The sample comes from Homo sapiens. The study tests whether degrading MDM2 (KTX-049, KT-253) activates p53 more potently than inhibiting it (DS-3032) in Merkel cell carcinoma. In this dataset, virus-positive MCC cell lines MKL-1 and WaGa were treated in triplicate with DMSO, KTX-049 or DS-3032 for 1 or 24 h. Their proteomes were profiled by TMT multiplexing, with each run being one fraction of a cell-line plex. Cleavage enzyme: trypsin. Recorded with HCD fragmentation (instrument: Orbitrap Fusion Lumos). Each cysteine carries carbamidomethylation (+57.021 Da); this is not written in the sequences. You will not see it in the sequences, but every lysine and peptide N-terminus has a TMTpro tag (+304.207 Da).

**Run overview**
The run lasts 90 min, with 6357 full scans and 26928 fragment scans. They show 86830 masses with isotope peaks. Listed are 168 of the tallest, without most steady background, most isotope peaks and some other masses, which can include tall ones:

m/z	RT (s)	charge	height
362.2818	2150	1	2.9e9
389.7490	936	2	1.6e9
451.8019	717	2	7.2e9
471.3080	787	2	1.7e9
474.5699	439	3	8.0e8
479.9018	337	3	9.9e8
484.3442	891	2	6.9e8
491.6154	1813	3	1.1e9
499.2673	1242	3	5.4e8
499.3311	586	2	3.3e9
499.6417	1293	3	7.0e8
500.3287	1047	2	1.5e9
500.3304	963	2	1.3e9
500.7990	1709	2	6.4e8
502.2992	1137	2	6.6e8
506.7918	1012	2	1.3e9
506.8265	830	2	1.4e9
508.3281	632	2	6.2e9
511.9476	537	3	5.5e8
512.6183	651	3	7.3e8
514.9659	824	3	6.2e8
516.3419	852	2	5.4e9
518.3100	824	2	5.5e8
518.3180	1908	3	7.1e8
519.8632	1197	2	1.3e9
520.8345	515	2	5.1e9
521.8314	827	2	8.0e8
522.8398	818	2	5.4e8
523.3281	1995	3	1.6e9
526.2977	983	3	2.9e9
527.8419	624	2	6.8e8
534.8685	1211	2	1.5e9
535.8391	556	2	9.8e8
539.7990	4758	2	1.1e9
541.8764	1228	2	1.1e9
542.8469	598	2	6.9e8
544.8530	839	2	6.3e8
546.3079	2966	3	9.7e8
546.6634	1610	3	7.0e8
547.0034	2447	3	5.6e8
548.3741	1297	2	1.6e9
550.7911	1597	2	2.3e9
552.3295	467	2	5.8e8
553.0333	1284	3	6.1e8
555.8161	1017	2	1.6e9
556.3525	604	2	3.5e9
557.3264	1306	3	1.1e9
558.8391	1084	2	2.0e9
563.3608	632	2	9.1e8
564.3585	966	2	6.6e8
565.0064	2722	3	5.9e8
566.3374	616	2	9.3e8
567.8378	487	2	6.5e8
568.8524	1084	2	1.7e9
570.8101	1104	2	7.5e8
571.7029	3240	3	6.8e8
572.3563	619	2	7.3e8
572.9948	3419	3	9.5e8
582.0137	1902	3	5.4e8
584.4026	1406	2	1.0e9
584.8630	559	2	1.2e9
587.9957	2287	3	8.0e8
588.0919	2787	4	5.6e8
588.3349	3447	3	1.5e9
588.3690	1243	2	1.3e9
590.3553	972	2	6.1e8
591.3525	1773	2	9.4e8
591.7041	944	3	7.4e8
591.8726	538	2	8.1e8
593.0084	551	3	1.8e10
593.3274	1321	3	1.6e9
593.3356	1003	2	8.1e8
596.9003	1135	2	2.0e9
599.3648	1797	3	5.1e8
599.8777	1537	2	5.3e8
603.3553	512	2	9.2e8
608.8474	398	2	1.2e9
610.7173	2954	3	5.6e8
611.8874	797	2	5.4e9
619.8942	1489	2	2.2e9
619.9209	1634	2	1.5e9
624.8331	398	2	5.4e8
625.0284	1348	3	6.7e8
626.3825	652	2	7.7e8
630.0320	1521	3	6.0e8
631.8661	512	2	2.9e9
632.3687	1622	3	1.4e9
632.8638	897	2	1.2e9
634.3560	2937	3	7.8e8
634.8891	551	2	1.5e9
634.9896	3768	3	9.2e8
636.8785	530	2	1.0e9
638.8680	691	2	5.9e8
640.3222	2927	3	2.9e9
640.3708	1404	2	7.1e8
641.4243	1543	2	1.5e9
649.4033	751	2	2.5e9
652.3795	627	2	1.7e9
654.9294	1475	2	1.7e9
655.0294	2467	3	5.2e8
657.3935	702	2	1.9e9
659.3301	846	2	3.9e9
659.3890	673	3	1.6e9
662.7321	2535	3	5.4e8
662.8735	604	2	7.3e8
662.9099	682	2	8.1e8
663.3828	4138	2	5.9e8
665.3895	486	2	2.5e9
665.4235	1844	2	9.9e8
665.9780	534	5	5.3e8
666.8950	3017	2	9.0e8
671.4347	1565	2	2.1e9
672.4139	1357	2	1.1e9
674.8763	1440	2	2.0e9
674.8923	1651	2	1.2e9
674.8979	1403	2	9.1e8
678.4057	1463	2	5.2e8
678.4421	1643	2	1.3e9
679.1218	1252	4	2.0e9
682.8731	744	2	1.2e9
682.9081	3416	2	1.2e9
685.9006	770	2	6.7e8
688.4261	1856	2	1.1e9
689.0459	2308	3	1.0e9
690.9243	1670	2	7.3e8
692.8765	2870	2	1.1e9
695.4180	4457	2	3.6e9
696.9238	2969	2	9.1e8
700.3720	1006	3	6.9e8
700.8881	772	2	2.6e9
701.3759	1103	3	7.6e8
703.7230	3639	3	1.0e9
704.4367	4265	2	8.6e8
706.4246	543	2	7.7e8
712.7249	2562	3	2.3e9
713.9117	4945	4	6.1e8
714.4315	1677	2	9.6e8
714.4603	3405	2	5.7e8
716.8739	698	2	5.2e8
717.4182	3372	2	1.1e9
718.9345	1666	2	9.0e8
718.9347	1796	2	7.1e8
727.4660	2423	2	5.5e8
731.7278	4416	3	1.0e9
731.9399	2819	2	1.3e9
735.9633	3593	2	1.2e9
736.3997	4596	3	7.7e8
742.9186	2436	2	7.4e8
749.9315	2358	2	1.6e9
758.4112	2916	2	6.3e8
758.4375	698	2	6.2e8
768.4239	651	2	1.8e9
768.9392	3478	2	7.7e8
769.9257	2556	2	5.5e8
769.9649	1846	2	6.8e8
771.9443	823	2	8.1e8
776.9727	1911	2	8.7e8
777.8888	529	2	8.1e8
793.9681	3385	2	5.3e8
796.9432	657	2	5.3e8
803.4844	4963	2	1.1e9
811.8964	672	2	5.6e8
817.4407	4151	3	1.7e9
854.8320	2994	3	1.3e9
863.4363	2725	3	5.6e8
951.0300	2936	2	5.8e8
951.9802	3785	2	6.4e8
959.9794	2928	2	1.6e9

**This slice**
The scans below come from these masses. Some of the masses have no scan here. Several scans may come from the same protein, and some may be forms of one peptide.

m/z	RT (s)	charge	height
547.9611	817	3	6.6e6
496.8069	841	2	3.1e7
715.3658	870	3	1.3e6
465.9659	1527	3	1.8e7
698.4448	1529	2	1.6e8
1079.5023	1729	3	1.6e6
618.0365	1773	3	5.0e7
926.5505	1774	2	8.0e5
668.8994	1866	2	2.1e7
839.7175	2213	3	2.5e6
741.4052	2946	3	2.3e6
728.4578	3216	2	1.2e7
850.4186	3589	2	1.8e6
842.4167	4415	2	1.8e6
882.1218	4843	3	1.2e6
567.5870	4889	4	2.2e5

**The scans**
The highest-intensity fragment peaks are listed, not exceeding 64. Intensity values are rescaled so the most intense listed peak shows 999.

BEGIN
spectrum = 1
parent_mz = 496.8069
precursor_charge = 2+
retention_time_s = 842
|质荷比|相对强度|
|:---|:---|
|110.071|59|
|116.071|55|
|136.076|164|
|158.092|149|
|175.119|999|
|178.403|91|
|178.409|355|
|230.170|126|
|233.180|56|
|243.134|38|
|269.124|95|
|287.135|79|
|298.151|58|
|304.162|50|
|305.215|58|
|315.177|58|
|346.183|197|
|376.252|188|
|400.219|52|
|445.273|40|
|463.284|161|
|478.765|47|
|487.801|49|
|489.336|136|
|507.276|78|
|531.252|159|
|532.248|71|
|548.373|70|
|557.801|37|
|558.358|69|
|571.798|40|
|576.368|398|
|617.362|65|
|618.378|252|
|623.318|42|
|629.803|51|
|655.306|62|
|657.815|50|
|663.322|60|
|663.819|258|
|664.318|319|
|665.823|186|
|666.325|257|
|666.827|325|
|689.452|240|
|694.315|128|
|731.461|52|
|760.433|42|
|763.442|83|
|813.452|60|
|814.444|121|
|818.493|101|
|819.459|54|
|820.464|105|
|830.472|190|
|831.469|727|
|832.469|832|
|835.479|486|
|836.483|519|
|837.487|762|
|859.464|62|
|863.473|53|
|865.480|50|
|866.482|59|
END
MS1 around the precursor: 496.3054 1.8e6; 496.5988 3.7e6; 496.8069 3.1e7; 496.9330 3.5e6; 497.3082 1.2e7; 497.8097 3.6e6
Putative IDs: no confident match

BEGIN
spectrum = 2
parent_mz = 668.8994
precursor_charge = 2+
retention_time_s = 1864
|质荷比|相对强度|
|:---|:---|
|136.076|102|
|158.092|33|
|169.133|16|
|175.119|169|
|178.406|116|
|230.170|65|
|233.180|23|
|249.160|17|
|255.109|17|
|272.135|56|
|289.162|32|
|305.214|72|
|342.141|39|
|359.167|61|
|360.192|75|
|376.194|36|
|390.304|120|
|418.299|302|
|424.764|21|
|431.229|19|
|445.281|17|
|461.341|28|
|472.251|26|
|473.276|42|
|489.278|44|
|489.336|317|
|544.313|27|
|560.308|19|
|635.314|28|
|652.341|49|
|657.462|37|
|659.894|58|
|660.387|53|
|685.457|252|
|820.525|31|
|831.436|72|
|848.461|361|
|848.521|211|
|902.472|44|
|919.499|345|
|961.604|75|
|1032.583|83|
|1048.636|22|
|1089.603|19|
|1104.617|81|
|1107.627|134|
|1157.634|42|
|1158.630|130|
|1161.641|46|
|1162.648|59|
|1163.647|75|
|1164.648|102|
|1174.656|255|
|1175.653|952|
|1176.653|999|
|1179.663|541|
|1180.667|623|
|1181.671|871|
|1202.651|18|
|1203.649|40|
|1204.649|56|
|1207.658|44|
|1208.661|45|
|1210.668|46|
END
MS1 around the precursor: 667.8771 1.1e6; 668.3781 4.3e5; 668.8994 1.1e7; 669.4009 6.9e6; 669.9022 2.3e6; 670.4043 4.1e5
Putative IDs:
1) LAPVYLSNR (confidence 99%)
Source protein: DNA-directed RNA polymerase III subunit RPC1 (POLR3A, O14802)
Interpreted peaks: 136.076 [imm Y], 158.092 [y1-NH3], 175.119 [y1], 272.135 [y2-NH3], 289.162 [y2], 305.214 [tag ion], 359.167 [y3-NH3], 360.192 [int. PVY], 376.194 [y3], 390.304 [a1], 418.299 [b1], 431.229 [int. APVY], 461.341 [a2], 472.251 [y4-NH3], 473.276 [int. PVYL], 489.278 [y4], 489.336 [b2], 560.308 [int. PVYLS], 635.314 [y5-NH3], 652.341 [y5], 657.462 [a4], 659.894 [parent-H2O++], 660.387 [parent-NH3++], 685.457 [b4], 820.525 [a5], 831.436 [y7-NH3], 848.461 [y7], 848.521 [b5], 902.472 [y8-NH3], 919.499 [y8], 961.604 [b6], 1048.636 [b7]

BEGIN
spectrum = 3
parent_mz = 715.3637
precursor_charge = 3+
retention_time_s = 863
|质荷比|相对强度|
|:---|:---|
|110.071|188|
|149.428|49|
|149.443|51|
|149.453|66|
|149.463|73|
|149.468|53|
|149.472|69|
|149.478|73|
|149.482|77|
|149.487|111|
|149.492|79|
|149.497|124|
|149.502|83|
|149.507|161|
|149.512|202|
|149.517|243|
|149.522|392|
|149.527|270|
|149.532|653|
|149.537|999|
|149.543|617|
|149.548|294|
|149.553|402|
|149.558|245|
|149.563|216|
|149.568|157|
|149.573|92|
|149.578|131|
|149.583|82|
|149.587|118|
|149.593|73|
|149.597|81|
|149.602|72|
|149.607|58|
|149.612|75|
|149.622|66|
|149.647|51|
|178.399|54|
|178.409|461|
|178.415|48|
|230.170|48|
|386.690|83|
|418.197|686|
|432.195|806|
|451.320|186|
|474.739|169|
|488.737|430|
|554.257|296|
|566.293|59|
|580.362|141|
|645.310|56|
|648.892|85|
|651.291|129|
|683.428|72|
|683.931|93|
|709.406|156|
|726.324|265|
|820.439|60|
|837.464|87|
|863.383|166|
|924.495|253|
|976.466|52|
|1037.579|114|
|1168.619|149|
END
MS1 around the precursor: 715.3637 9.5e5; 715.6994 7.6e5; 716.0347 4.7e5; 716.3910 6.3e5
Putative IDs:
1) TCCHIMLSQEEK (confidence 99%)
Source protein: DNA-directed RNA polymerase III subunit RPC1 (POLR3A, O14802)
Interpreted peaks: 110.071 [imm H], 432.195 [b4++], 451.320 [y1], 488.737 [b5++], 554.257 [b6++], 566.293 [b2], 580.362 [y2], 645.310 [b8-H2O++], 709.406 [y3], 726.324 [b3], 820.439 [y4-NH3], 837.464 [y4], 863.383 [b4], 924.495 [y5], 976.466 [b5], 1037.579 [y6], 1168.619 [y7]

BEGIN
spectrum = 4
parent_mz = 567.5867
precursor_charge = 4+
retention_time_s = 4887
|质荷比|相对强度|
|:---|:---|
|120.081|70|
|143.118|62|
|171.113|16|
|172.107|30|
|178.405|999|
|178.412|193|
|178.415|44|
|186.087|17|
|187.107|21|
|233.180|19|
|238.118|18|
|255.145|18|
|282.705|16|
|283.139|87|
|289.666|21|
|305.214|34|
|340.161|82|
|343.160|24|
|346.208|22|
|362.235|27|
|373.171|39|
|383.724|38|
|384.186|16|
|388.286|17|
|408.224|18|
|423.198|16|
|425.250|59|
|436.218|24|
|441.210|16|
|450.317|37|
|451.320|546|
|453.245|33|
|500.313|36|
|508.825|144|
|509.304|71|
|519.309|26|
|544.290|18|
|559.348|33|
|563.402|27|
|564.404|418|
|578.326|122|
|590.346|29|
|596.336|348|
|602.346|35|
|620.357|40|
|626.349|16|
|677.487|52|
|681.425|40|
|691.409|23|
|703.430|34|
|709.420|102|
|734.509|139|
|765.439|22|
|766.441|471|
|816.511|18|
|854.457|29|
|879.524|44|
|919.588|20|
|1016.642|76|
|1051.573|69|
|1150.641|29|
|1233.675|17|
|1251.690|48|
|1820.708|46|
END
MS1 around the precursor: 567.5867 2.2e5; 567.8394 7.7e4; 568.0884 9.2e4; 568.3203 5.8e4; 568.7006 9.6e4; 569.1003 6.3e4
Putative IDs:
1) GFSIGIGDVTPGQGLLK (confidence 99%)
Source protein: DNA-directed RNA polymerase III subunit RPC1 (POLR3A, O14802)
Interpreted peaks: 120.081 [imm F], 143.118 [int. IG-CO], 171.113 [int. IG], 186.087 [int. GQ], 282.705 [y2++], 283.139 [int. PGQ], 305.214 [tag ion], 340.161 [int. PGQG], 343.160 [int. GIGD], 362.235 [b1], 373.171 [int. GDVT], 384.186 [int. TPGQ], 451.320 [y1], 453.245 [int. PGQGL], 500.313 [y7-NH3++], 508.825 [y7++], 509.304 [b2], 559.348 [y8++], 564.404 [y2], 578.326 [b3-H2O], 596.336 [b3], 677.487 [y3], 681.425 [a4], 691.409 [b4-H2O], 709.420 [b4], 734.509 [y4], 766.441 [b5], 879.524 [b6], 919.588 [y6], 1016.642 [y7], 1051.573 [b8], 1150.641 [b9], 1233.675 [b10-H2O], 1251.690 [b10]

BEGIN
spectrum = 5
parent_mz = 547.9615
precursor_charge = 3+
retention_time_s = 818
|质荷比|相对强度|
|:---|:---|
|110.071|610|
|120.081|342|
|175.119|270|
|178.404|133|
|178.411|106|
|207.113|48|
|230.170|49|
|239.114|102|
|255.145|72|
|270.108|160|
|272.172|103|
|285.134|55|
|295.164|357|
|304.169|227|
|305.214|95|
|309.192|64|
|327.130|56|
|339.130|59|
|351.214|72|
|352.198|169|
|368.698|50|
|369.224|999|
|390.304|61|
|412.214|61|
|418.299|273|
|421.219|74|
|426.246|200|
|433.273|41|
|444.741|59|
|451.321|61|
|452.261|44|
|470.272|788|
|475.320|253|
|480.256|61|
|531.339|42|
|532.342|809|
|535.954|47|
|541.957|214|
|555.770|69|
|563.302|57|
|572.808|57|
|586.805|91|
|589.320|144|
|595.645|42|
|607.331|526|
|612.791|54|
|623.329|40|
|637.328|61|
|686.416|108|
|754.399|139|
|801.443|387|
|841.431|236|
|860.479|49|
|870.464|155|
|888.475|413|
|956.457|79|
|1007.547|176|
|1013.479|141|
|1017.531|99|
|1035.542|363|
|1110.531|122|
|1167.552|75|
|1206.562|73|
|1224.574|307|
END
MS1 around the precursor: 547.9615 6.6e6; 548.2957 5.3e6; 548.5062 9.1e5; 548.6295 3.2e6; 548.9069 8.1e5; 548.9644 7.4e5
Putative IDs:
1) LGGPGDSFHTPPR (confidence 99%)
Source protein: Alpha-L-iduronidase (IDUA, P35475)
Interpreted peaks: 110.071 [imm H], 120.081 [imm F], 175.119 [y1], 239.114 [int. HT], 255.145 [y2-NH3], 270.108 [int. PGD], 272.172 [y2], 285.134 [int. FH], 295.164 [y5-H2O++], 304.169 [y5++], 305.214 [tag ion], 327.130 [int. GPGD], 351.214 [y3-H2O], 352.198 [y3-NH3], 368.698 [y6-H2O++], 369.224 [y3], 390.304 [a1], 412.214 [y7-H2O++], 418.299 [b1], 421.219 [y7++], 452.261 [y4-H2O], 470.272 [y4], 475.320 [b2], 532.342 [b3], 541.957 [parent-H2O+++], 555.770 [y10++], 586.805 [b9++], 589.320 [y5-H2O], 607.331 [y5], 612.791 [y12++], 637.328 [b10++], 686.416 [b5], 754.399 [y6], 801.443 [b6], 841.431 [y7], 860.479 [a7], 870.464 [b7-H2O], 888.475 [b7], 956.457 [y8], 1007.547 [a8], 1013.479 [y9], 1017.531 [b8-H2O], 1035.542 [b8], 1110.531 [y10], 1167.552 [y11], 1206.562 [y12-H2O], 1224.574 [y12]

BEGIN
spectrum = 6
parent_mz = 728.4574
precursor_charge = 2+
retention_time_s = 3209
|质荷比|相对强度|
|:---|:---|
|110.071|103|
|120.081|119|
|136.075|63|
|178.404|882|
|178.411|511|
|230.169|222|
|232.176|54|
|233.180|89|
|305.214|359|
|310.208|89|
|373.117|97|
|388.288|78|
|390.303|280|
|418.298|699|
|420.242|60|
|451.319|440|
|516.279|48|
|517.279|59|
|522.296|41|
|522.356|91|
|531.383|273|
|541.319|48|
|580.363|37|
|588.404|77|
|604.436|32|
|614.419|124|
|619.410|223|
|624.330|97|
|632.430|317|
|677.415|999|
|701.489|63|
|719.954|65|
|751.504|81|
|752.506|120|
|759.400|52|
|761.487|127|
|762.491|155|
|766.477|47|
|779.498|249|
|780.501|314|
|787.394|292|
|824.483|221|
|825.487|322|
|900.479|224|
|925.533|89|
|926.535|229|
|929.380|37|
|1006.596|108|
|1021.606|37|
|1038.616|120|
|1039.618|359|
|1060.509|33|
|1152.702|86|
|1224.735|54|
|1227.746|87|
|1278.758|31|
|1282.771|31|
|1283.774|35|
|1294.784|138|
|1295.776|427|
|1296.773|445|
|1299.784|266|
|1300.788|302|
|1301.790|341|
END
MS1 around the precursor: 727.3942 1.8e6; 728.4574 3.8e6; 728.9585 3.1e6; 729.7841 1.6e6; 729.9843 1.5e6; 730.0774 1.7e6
Putative IDs:
1) ILTFPEK (confidence 99%)
Source protein: DNA-directed RNA polymerase III subunit RPC1 (POLR3A, O14802)
Interpreted peaks: 120.081 [imm F], 305.214 [tag ion], 390.303 [a1], 418.298 [b1], 451.319 [y1], 531.383 [b2], 580.363 [y2], 604.436 [a3], 614.419 [b3-H2O], 632.430 [b3], 677.415 [y3], 751.504 [a4], 761.487 [b4-H2O], 779.498 [b4], 824.483 [y4], 925.533 [y5], 1038.616 [y6]

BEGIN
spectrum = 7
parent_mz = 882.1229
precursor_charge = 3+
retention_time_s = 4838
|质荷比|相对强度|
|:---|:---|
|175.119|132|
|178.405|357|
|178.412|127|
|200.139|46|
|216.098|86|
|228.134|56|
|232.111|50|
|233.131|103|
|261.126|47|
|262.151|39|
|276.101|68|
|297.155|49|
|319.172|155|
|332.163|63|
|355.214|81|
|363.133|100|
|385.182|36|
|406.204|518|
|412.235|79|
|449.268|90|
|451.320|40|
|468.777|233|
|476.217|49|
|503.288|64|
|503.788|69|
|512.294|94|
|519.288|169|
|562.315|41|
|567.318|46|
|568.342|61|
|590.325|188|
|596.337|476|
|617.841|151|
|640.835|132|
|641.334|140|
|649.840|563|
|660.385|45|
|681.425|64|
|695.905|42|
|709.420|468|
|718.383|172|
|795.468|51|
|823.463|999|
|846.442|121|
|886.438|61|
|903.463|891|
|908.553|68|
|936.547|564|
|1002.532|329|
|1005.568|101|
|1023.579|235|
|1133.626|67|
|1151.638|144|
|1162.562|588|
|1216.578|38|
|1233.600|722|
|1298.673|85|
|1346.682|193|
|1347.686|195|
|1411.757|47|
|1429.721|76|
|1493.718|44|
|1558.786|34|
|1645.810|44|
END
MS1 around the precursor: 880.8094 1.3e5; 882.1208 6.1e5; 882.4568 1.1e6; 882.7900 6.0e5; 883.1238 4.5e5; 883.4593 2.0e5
Putative IDs:
1) GSFINISQM(ox)IACVGQQAISGSR (confidence 99%)
Source protein: DNA-directed RNA polymerase III subunit RPC1 (POLR3A, O14802)
Interpreted peaks: 175.119 [y1], 200.139 [int. IN-CO], 216.098 [int. SQ], 228.134 [int. IN], 233.131 [int. M(ox)I-CO], 261.126 [int. M(ox)I], 262.151 [y2], 276.101 [int. QM(ox)], 319.172 [y3], 332.163 [int. M(ox)IA], 363.133 [int. SQM(ox)], 385.182 [int. GQQA], 406.204 [y4], 449.268 [b2], 476.217 [int. ISQM(ox)], 519.288 [y5], 568.342 [a3], 590.325 [y6], 596.337 [b3], 681.425 [a4], 709.420 [b4], 718.383 [y7], 795.468 [a5], 823.463 [b5], 846.442 [y8], 886.438 [y9-NH3], 903.463 [y9], 908.553 [a6], 936.547 [b6], 1002.532 [y10], 1005.568 [b7-H2O], 1023.579 [b7], 1133.626 [b8-H2O], 1151.638 [b8], 1162.562 [y11], 1216.578 [y12-NH3], 1233.600 [y12], 1298.673 [b9], 1346.682 [y13], 1347.686 [y13 iso1], 1411.757 [b10], 1429.721 [y14-CH4SO], 1493.718 [y14]

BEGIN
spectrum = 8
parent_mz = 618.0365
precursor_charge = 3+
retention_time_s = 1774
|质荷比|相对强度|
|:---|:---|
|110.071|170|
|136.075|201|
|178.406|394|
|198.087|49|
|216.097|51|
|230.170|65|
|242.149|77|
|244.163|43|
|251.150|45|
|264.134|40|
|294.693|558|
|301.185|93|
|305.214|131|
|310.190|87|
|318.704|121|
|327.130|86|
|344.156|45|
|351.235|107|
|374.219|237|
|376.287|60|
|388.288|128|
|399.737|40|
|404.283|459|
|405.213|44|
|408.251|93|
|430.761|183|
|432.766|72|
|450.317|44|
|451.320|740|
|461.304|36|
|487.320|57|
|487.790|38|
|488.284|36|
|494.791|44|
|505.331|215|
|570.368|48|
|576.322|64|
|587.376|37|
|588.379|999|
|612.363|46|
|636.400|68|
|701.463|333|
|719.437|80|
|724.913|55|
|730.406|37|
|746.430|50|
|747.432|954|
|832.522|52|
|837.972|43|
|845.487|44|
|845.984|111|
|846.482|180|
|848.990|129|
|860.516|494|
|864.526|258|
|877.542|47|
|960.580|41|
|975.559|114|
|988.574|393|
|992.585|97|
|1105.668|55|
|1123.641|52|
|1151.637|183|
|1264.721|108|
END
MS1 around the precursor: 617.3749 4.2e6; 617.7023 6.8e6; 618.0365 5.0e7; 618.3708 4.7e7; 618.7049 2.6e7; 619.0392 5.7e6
Putative IDs:
1) VTNQLQYLHK (confidence 99%)
Source protein: Bromodomain-containing protein 2 (BRD2, P25440)
Interpreted peaks: 110.071 [imm H], 136.075 [imm Y], 198.087 [int. TN-H2O], 216.097 [int. TN], 242.149 [int. QL], 251.150 [int. LH], 294.693 [y2++], 305.214 [tag ion], 344.156 [int. TNQ], 351.235 [y3++], 376.287 [a1], 404.283 [b1], 405.213 [int. LQY], 432.766 [y4++], 451.320 [y1], 487.320 [b2-H2O], 488.284 [y5-NH3++], 505.331 [b2], 570.368 [y2-H2O], 588.379 [y2], 612.363 [parent-NH3+++], 701.463 [y3], 719.437 [a4], 724.913 [y9++], 730.406 [b4-NH3], 747.432 [b4], 832.522 [a5], 860.516 [b5], 864.526 [y4], 960.580 [a6], 975.559 [y5-NH3], 988.574 [b6], 992.585 [y5], 1105.668 [y6], 1123.641 [a7], 1151.637 [b7], 1264.721 [b8]

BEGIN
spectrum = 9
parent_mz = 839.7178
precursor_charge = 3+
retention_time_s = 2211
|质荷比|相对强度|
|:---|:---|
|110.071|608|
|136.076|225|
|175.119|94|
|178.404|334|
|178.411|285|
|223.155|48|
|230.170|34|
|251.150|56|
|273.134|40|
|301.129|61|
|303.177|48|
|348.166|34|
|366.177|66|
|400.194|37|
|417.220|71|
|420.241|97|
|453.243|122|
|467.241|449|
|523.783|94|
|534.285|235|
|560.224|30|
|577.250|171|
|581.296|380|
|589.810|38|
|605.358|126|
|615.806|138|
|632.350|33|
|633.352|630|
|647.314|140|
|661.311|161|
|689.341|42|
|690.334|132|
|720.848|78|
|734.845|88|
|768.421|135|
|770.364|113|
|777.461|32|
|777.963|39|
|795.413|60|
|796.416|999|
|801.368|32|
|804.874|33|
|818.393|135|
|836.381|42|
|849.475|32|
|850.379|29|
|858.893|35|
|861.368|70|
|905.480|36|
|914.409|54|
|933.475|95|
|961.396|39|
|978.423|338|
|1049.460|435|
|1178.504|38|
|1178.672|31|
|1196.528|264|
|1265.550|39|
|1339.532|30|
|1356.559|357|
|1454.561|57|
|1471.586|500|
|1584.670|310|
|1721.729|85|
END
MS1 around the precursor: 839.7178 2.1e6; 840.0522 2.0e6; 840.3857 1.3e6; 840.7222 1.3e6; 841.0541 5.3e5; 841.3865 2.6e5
Putative IDs:
1) DNVYHLDCFACQLCNQR (confidence 99%)
Source protein: LIM domain only protein 3 (LMO3, Q8TAP4) (or a close relative)
Interpreted peaks: 110.071 [imm H], 136.076 [imm Y], 175.119 [y1], 223.155 [int. HL-CO], 251.150 [int. HL], 273.134 [int. YH-CO], 301.129 [int. YH], 303.177 [y2], 366.177 [int. HLD], 400.194 [y3-NH3], 417.220 [y3], 420.241 [b1], 467.241 [b5++], 523.783 [b6++], 534.285 [b2], 560.224 [y4-NH3], 577.250 [y4], 581.296 [b7++], 605.358 [a3], 633.352 [b3], 661.311 [b8++], 690.334 [y5], 734.845 [b9++], 768.421 [a4], 770.364 [b10++], 796.416 [b4], 801.368 [y6-NH3], 818.393 [y6], 850.379 [b11++], 861.368 [y13++], 905.480 [a5], 914.409 [b12++], 933.475 [b5], 961.396 [y7-NH3], 978.423 [y7], 1049.460 [y8], 1196.528 [y9], 1339.532 [y10-NH3], 1356.559 [y10], 1454.561 [y11-NH3], 1471.586 [y11], 1584.670 [y12], 1721.729 [y13]

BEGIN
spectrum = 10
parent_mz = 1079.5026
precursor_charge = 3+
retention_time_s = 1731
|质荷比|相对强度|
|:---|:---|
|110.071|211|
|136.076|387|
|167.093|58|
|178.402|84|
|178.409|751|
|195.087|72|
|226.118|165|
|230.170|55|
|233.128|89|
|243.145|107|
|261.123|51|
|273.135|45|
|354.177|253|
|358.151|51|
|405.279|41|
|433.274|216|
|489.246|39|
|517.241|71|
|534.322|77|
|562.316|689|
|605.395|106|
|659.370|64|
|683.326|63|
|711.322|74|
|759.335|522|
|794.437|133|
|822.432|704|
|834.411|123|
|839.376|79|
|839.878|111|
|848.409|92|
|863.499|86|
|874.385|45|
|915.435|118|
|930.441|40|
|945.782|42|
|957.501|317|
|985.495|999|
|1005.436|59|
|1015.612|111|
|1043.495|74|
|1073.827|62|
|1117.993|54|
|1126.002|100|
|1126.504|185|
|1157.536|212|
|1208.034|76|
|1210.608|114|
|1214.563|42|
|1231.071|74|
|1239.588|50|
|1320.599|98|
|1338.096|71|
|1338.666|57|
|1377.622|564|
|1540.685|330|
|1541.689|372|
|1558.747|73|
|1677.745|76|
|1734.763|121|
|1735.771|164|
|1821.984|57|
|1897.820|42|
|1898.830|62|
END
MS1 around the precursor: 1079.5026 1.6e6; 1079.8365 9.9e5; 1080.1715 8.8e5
Putative IDs:
1) QEPYYPQQYGHYGYNQRPPYGYY as its M+1 isotope (confidence 99%)
Source protein: RNA guanine-N7 methyltransferase activating subunit (RAMAC, Q9BTL3) (or a close relative)
Interpreted peaks: 110.071 [imm H], 136.076 [imm Y], 167.093 [int. GH-CO], 195.087 [int. GH], 226.118 [int. PQ], 233.128 [int. PY-CO], 261.123 [int. PY], 354.177 [int. PQQ], 358.151 [int. YGH], 405.279 [a1], 433.274 [b1], 517.241 [int. YPQQ], 534.322 [a2], 562.316 [b2], 659.370 [b3], 711.322 [int. PQQYGH], 759.335 [y6], 794.437 [a4], 822.432 [b4], 839.376 [y13++], 839.878 [y13++ iso1], 848.409 [b11++], 915.435 [y7], 957.501 [a5], 985.495 [b5], 1043.495 [y8], 1126.002 [y18++], 1126.504 [y18++ iso1], 1157.536 [y9], 1210.608 [b7], 1320.599 [y10], 1338.666 [b8], 1377.622 [y11], 1540.685 [y12], 1541.689 [y12 iso1], 1558.747 [b10], 1677.745 [y13], 1734.763 [y14], 1735.771 [y14 iso1], 1897.820 [y15], 1898.830 [y15 iso1]

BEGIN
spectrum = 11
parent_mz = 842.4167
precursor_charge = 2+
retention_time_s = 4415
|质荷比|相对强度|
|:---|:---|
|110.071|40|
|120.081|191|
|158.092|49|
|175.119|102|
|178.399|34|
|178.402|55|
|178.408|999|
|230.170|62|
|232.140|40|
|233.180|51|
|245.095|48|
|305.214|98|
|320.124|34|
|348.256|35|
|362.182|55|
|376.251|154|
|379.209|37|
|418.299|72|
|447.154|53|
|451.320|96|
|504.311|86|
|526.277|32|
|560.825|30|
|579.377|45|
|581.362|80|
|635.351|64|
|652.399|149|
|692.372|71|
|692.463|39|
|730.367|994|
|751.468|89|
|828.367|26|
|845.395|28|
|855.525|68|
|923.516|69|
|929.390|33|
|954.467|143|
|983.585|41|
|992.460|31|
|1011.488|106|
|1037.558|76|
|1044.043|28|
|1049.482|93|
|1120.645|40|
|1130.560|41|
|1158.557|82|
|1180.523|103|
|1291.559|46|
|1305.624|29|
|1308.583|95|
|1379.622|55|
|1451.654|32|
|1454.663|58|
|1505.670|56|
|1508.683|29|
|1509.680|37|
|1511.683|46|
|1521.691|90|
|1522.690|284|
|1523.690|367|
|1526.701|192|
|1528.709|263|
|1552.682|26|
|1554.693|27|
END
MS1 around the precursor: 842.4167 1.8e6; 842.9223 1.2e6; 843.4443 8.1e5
Putative IDs:
1) AQMGFDGFFFGR (confidence 99%)
Source protein: Lysosomal alpha-mannosidase (MAN2B1, O00754)
Interpreted peaks: 120.081 [imm F], 158.092 [y1-NH3], 175.119 [y1], 232.140 [y2], 305.214 [tag ion], 320.124 [int. GFD], 348.256 [a1], 362.182 [y3-NH3], 376.251 [b1], 379.209 [y3], 504.311 [b2], 526.277 [y4], 635.351 [b3], 692.372 [b4], 730.367 [y6], 828.367 [y7-NH3], 845.395 [y7], 954.467 [b6], 992.460 [y8], 1011.488 [b7], 1049.482 [y9], 1130.560 [a8], 1158.557 [b8], 1180.523 [y10], 1291.559 [y11-NH3], 1305.624 [b9], 1308.583 [y11]

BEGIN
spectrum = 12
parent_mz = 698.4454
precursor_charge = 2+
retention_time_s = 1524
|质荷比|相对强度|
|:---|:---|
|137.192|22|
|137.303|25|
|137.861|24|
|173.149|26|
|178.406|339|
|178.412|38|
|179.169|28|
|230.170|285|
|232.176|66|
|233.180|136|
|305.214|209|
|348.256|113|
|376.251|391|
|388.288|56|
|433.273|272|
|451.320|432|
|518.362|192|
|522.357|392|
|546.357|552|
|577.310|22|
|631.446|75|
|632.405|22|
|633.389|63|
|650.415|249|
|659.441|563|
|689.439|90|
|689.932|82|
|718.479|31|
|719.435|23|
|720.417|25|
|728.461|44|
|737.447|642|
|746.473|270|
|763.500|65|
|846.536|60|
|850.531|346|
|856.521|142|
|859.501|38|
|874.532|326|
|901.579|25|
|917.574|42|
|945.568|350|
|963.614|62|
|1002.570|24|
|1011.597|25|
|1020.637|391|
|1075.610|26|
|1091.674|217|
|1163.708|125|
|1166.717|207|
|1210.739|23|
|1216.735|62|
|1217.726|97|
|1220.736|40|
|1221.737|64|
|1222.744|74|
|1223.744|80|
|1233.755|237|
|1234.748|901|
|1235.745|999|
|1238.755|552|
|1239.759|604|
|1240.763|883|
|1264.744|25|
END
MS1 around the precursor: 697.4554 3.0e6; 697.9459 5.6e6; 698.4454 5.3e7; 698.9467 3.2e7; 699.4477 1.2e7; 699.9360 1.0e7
Putative IDs:
1) AGLLSQAK (confidence 99%)
Source protein: Exosome complex component MTR3 (EXOSC6, Q5RKV6)
Interpreted peaks: 305.214 [tag ion], 348.256 [a1], 376.251 [b1], 433.273 [b2], 451.320 [y1], 518.362 [a3], 522.357 [y2], 546.357 [b3], 631.446 [a4], 632.405 [y3-H2O], 633.389 [y3-NH3], 650.415 [y3], 659.441 [b4], 689.439 [parent-H2O++], 689.932 [parent-NH3++], 718.479 [a5], 719.435 [y4-H2O], 720.417 [y4-NH3], 728.461 [b5-H2O], 737.447 [y4], 746.473 [b5], 846.536 [a6], 850.531 [y5], 856.521 [b6-H2O], 874.532 [b6], 917.574 [a7], 945.568 [b7], 963.614 [y6], 1020.637 [y7]

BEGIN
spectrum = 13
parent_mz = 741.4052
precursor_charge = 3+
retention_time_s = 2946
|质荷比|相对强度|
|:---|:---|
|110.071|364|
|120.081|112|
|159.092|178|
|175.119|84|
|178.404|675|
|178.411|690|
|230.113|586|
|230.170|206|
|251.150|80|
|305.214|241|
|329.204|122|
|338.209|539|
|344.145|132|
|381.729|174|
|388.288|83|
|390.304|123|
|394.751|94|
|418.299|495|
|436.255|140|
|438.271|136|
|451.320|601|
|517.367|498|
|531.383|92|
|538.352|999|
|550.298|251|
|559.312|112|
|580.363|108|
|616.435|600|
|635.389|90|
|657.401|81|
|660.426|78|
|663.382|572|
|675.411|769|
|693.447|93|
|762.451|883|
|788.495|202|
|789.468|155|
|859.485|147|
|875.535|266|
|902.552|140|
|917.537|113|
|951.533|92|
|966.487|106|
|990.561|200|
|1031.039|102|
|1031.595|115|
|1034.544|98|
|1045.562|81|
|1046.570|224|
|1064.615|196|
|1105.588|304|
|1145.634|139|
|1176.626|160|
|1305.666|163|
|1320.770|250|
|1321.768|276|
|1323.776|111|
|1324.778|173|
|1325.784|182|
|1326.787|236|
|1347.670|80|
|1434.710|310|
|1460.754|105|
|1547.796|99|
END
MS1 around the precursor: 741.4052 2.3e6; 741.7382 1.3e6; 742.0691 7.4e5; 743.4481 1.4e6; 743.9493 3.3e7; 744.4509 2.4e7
Putative IDs:
1) MNLVLDDAEEIHSK (confidence 99%)
Source protein: Small nuclear ribonucleoprotein E (SNRPE, P62304)
Interpreted peaks: 110.071 [imm H], 251.150 [int. IH], 305.214 [tag ion], 329.204 [y3-H2O++], 338.209 [y3++], 344.145 [int. LDD], 394.751 [y4++], 436.255 [b1], 451.320 [y1], 538.352 [y2], 550.298 [b2], 559.312 [y7++], 635.389 [a3], 657.401 [y3-H2O], 663.382 [b3], 675.411 [y3], 762.451 [b4], 788.495 [y4], 875.535 [b5], 917.537 [y5], 990.561 [b6], 1105.588 [b7], 1176.626 [b8], 1305.666 [b9], 1347.670 [y9], 1434.710 [b10], 1460.754 [y10], 1547.796 [b11]

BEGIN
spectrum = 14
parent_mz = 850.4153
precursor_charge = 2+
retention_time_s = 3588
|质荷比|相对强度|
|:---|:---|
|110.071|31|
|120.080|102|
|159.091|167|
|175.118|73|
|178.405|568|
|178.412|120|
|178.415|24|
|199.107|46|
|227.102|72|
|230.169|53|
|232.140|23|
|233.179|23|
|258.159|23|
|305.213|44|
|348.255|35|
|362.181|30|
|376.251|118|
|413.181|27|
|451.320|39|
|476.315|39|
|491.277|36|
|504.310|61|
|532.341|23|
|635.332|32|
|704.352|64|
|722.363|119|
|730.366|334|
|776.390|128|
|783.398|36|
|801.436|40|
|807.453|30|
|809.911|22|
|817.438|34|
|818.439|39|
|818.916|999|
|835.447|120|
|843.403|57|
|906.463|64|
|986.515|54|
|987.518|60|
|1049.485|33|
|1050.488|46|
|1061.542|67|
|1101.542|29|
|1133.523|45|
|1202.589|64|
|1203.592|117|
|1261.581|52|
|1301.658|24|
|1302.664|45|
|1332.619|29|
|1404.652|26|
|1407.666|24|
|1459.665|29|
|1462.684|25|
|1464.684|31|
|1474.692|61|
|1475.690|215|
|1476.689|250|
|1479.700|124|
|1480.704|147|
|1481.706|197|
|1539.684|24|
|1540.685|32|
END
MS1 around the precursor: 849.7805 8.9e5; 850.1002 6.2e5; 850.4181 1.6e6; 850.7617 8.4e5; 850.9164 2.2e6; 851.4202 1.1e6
Relative to scan 11, the neutral mass is about 16.00 Da heavier. Recurring here: that scan's b1, b2, y1, y2, y6 and y9.
Putative IDs:
1) AQM(ox)GFDGFFFGR (confidence 80%)
2) something unlisted (confidence 20%)
Source protein: Lysosomal alpha-mannosidase (MAN2B1, O00754), if the peptide is right
Interpreted peaks: 120.080 [imm F], 175.118 [y1], 232.140 [y2], 305.213 [tag ion], 348.255 [a1], 362.181 [y3-NH3], 376.251 [b1], 476.315 [a2], 504.310 [b2], 730.366 [y6], 906.463 [b6-CH4SO], 1049.485 [y9]

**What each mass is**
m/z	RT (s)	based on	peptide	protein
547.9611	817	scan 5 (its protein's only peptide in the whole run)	LGGPGDSFHTPPR	IDUA (rests on one peptide)
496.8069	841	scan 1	no label	-
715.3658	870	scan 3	TCCHIMLSQEEK	POLR3A
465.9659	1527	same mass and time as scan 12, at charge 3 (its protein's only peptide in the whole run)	AGLLSQAK	EXOSC6 (rests on one peptide)
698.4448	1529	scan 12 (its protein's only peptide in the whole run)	AGLLSQAK	EXOSC6 (rests on one peptide)
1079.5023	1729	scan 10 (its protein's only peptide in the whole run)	QEPYYPQQYGHYGYNQRPPYGYY as its M+1 isotope	RAMAC (or a close relative) (rests on one peptide)
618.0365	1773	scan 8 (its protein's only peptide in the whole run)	VTNQLQYLHK	BRD2 (rests on one peptide)
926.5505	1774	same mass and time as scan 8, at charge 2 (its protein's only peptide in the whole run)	VTNQLQYLHK	BRD2 (rests on one peptide)
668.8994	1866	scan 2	LAPVYLSNR	POLR3A
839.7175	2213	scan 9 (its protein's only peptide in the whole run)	DNVYHLDCFACQLCNQR	LMO3 (or a close relative) (rests on one peptide)
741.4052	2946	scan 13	MNLVLDDAEEIHSK	SNRPE
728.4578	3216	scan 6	ILTFPEK	POLR3A
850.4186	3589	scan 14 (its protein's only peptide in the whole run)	AQM(ox)GFDGFFFGR (uncertain)	MAN2B1, if the peptide is right (rests on one peptide)
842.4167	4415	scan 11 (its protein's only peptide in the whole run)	AQMGFDGFFFGR	MAN2B1 (rests on one peptide)
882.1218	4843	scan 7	GSFINISQM(ox)IACVGQQAISGSR	POLR3A
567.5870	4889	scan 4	GFSIGIGDVTPGQGLLK	POLR3A

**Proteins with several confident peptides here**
- Scans 2, 3, 4, 6 and 7: 5 peptides of DNA-directed RNA polymerase III subunit RPC1 (POLR3A, O14802). These scans cover residues 111-122, 389-395, 686-711 and 787-808 of its 1390 residues.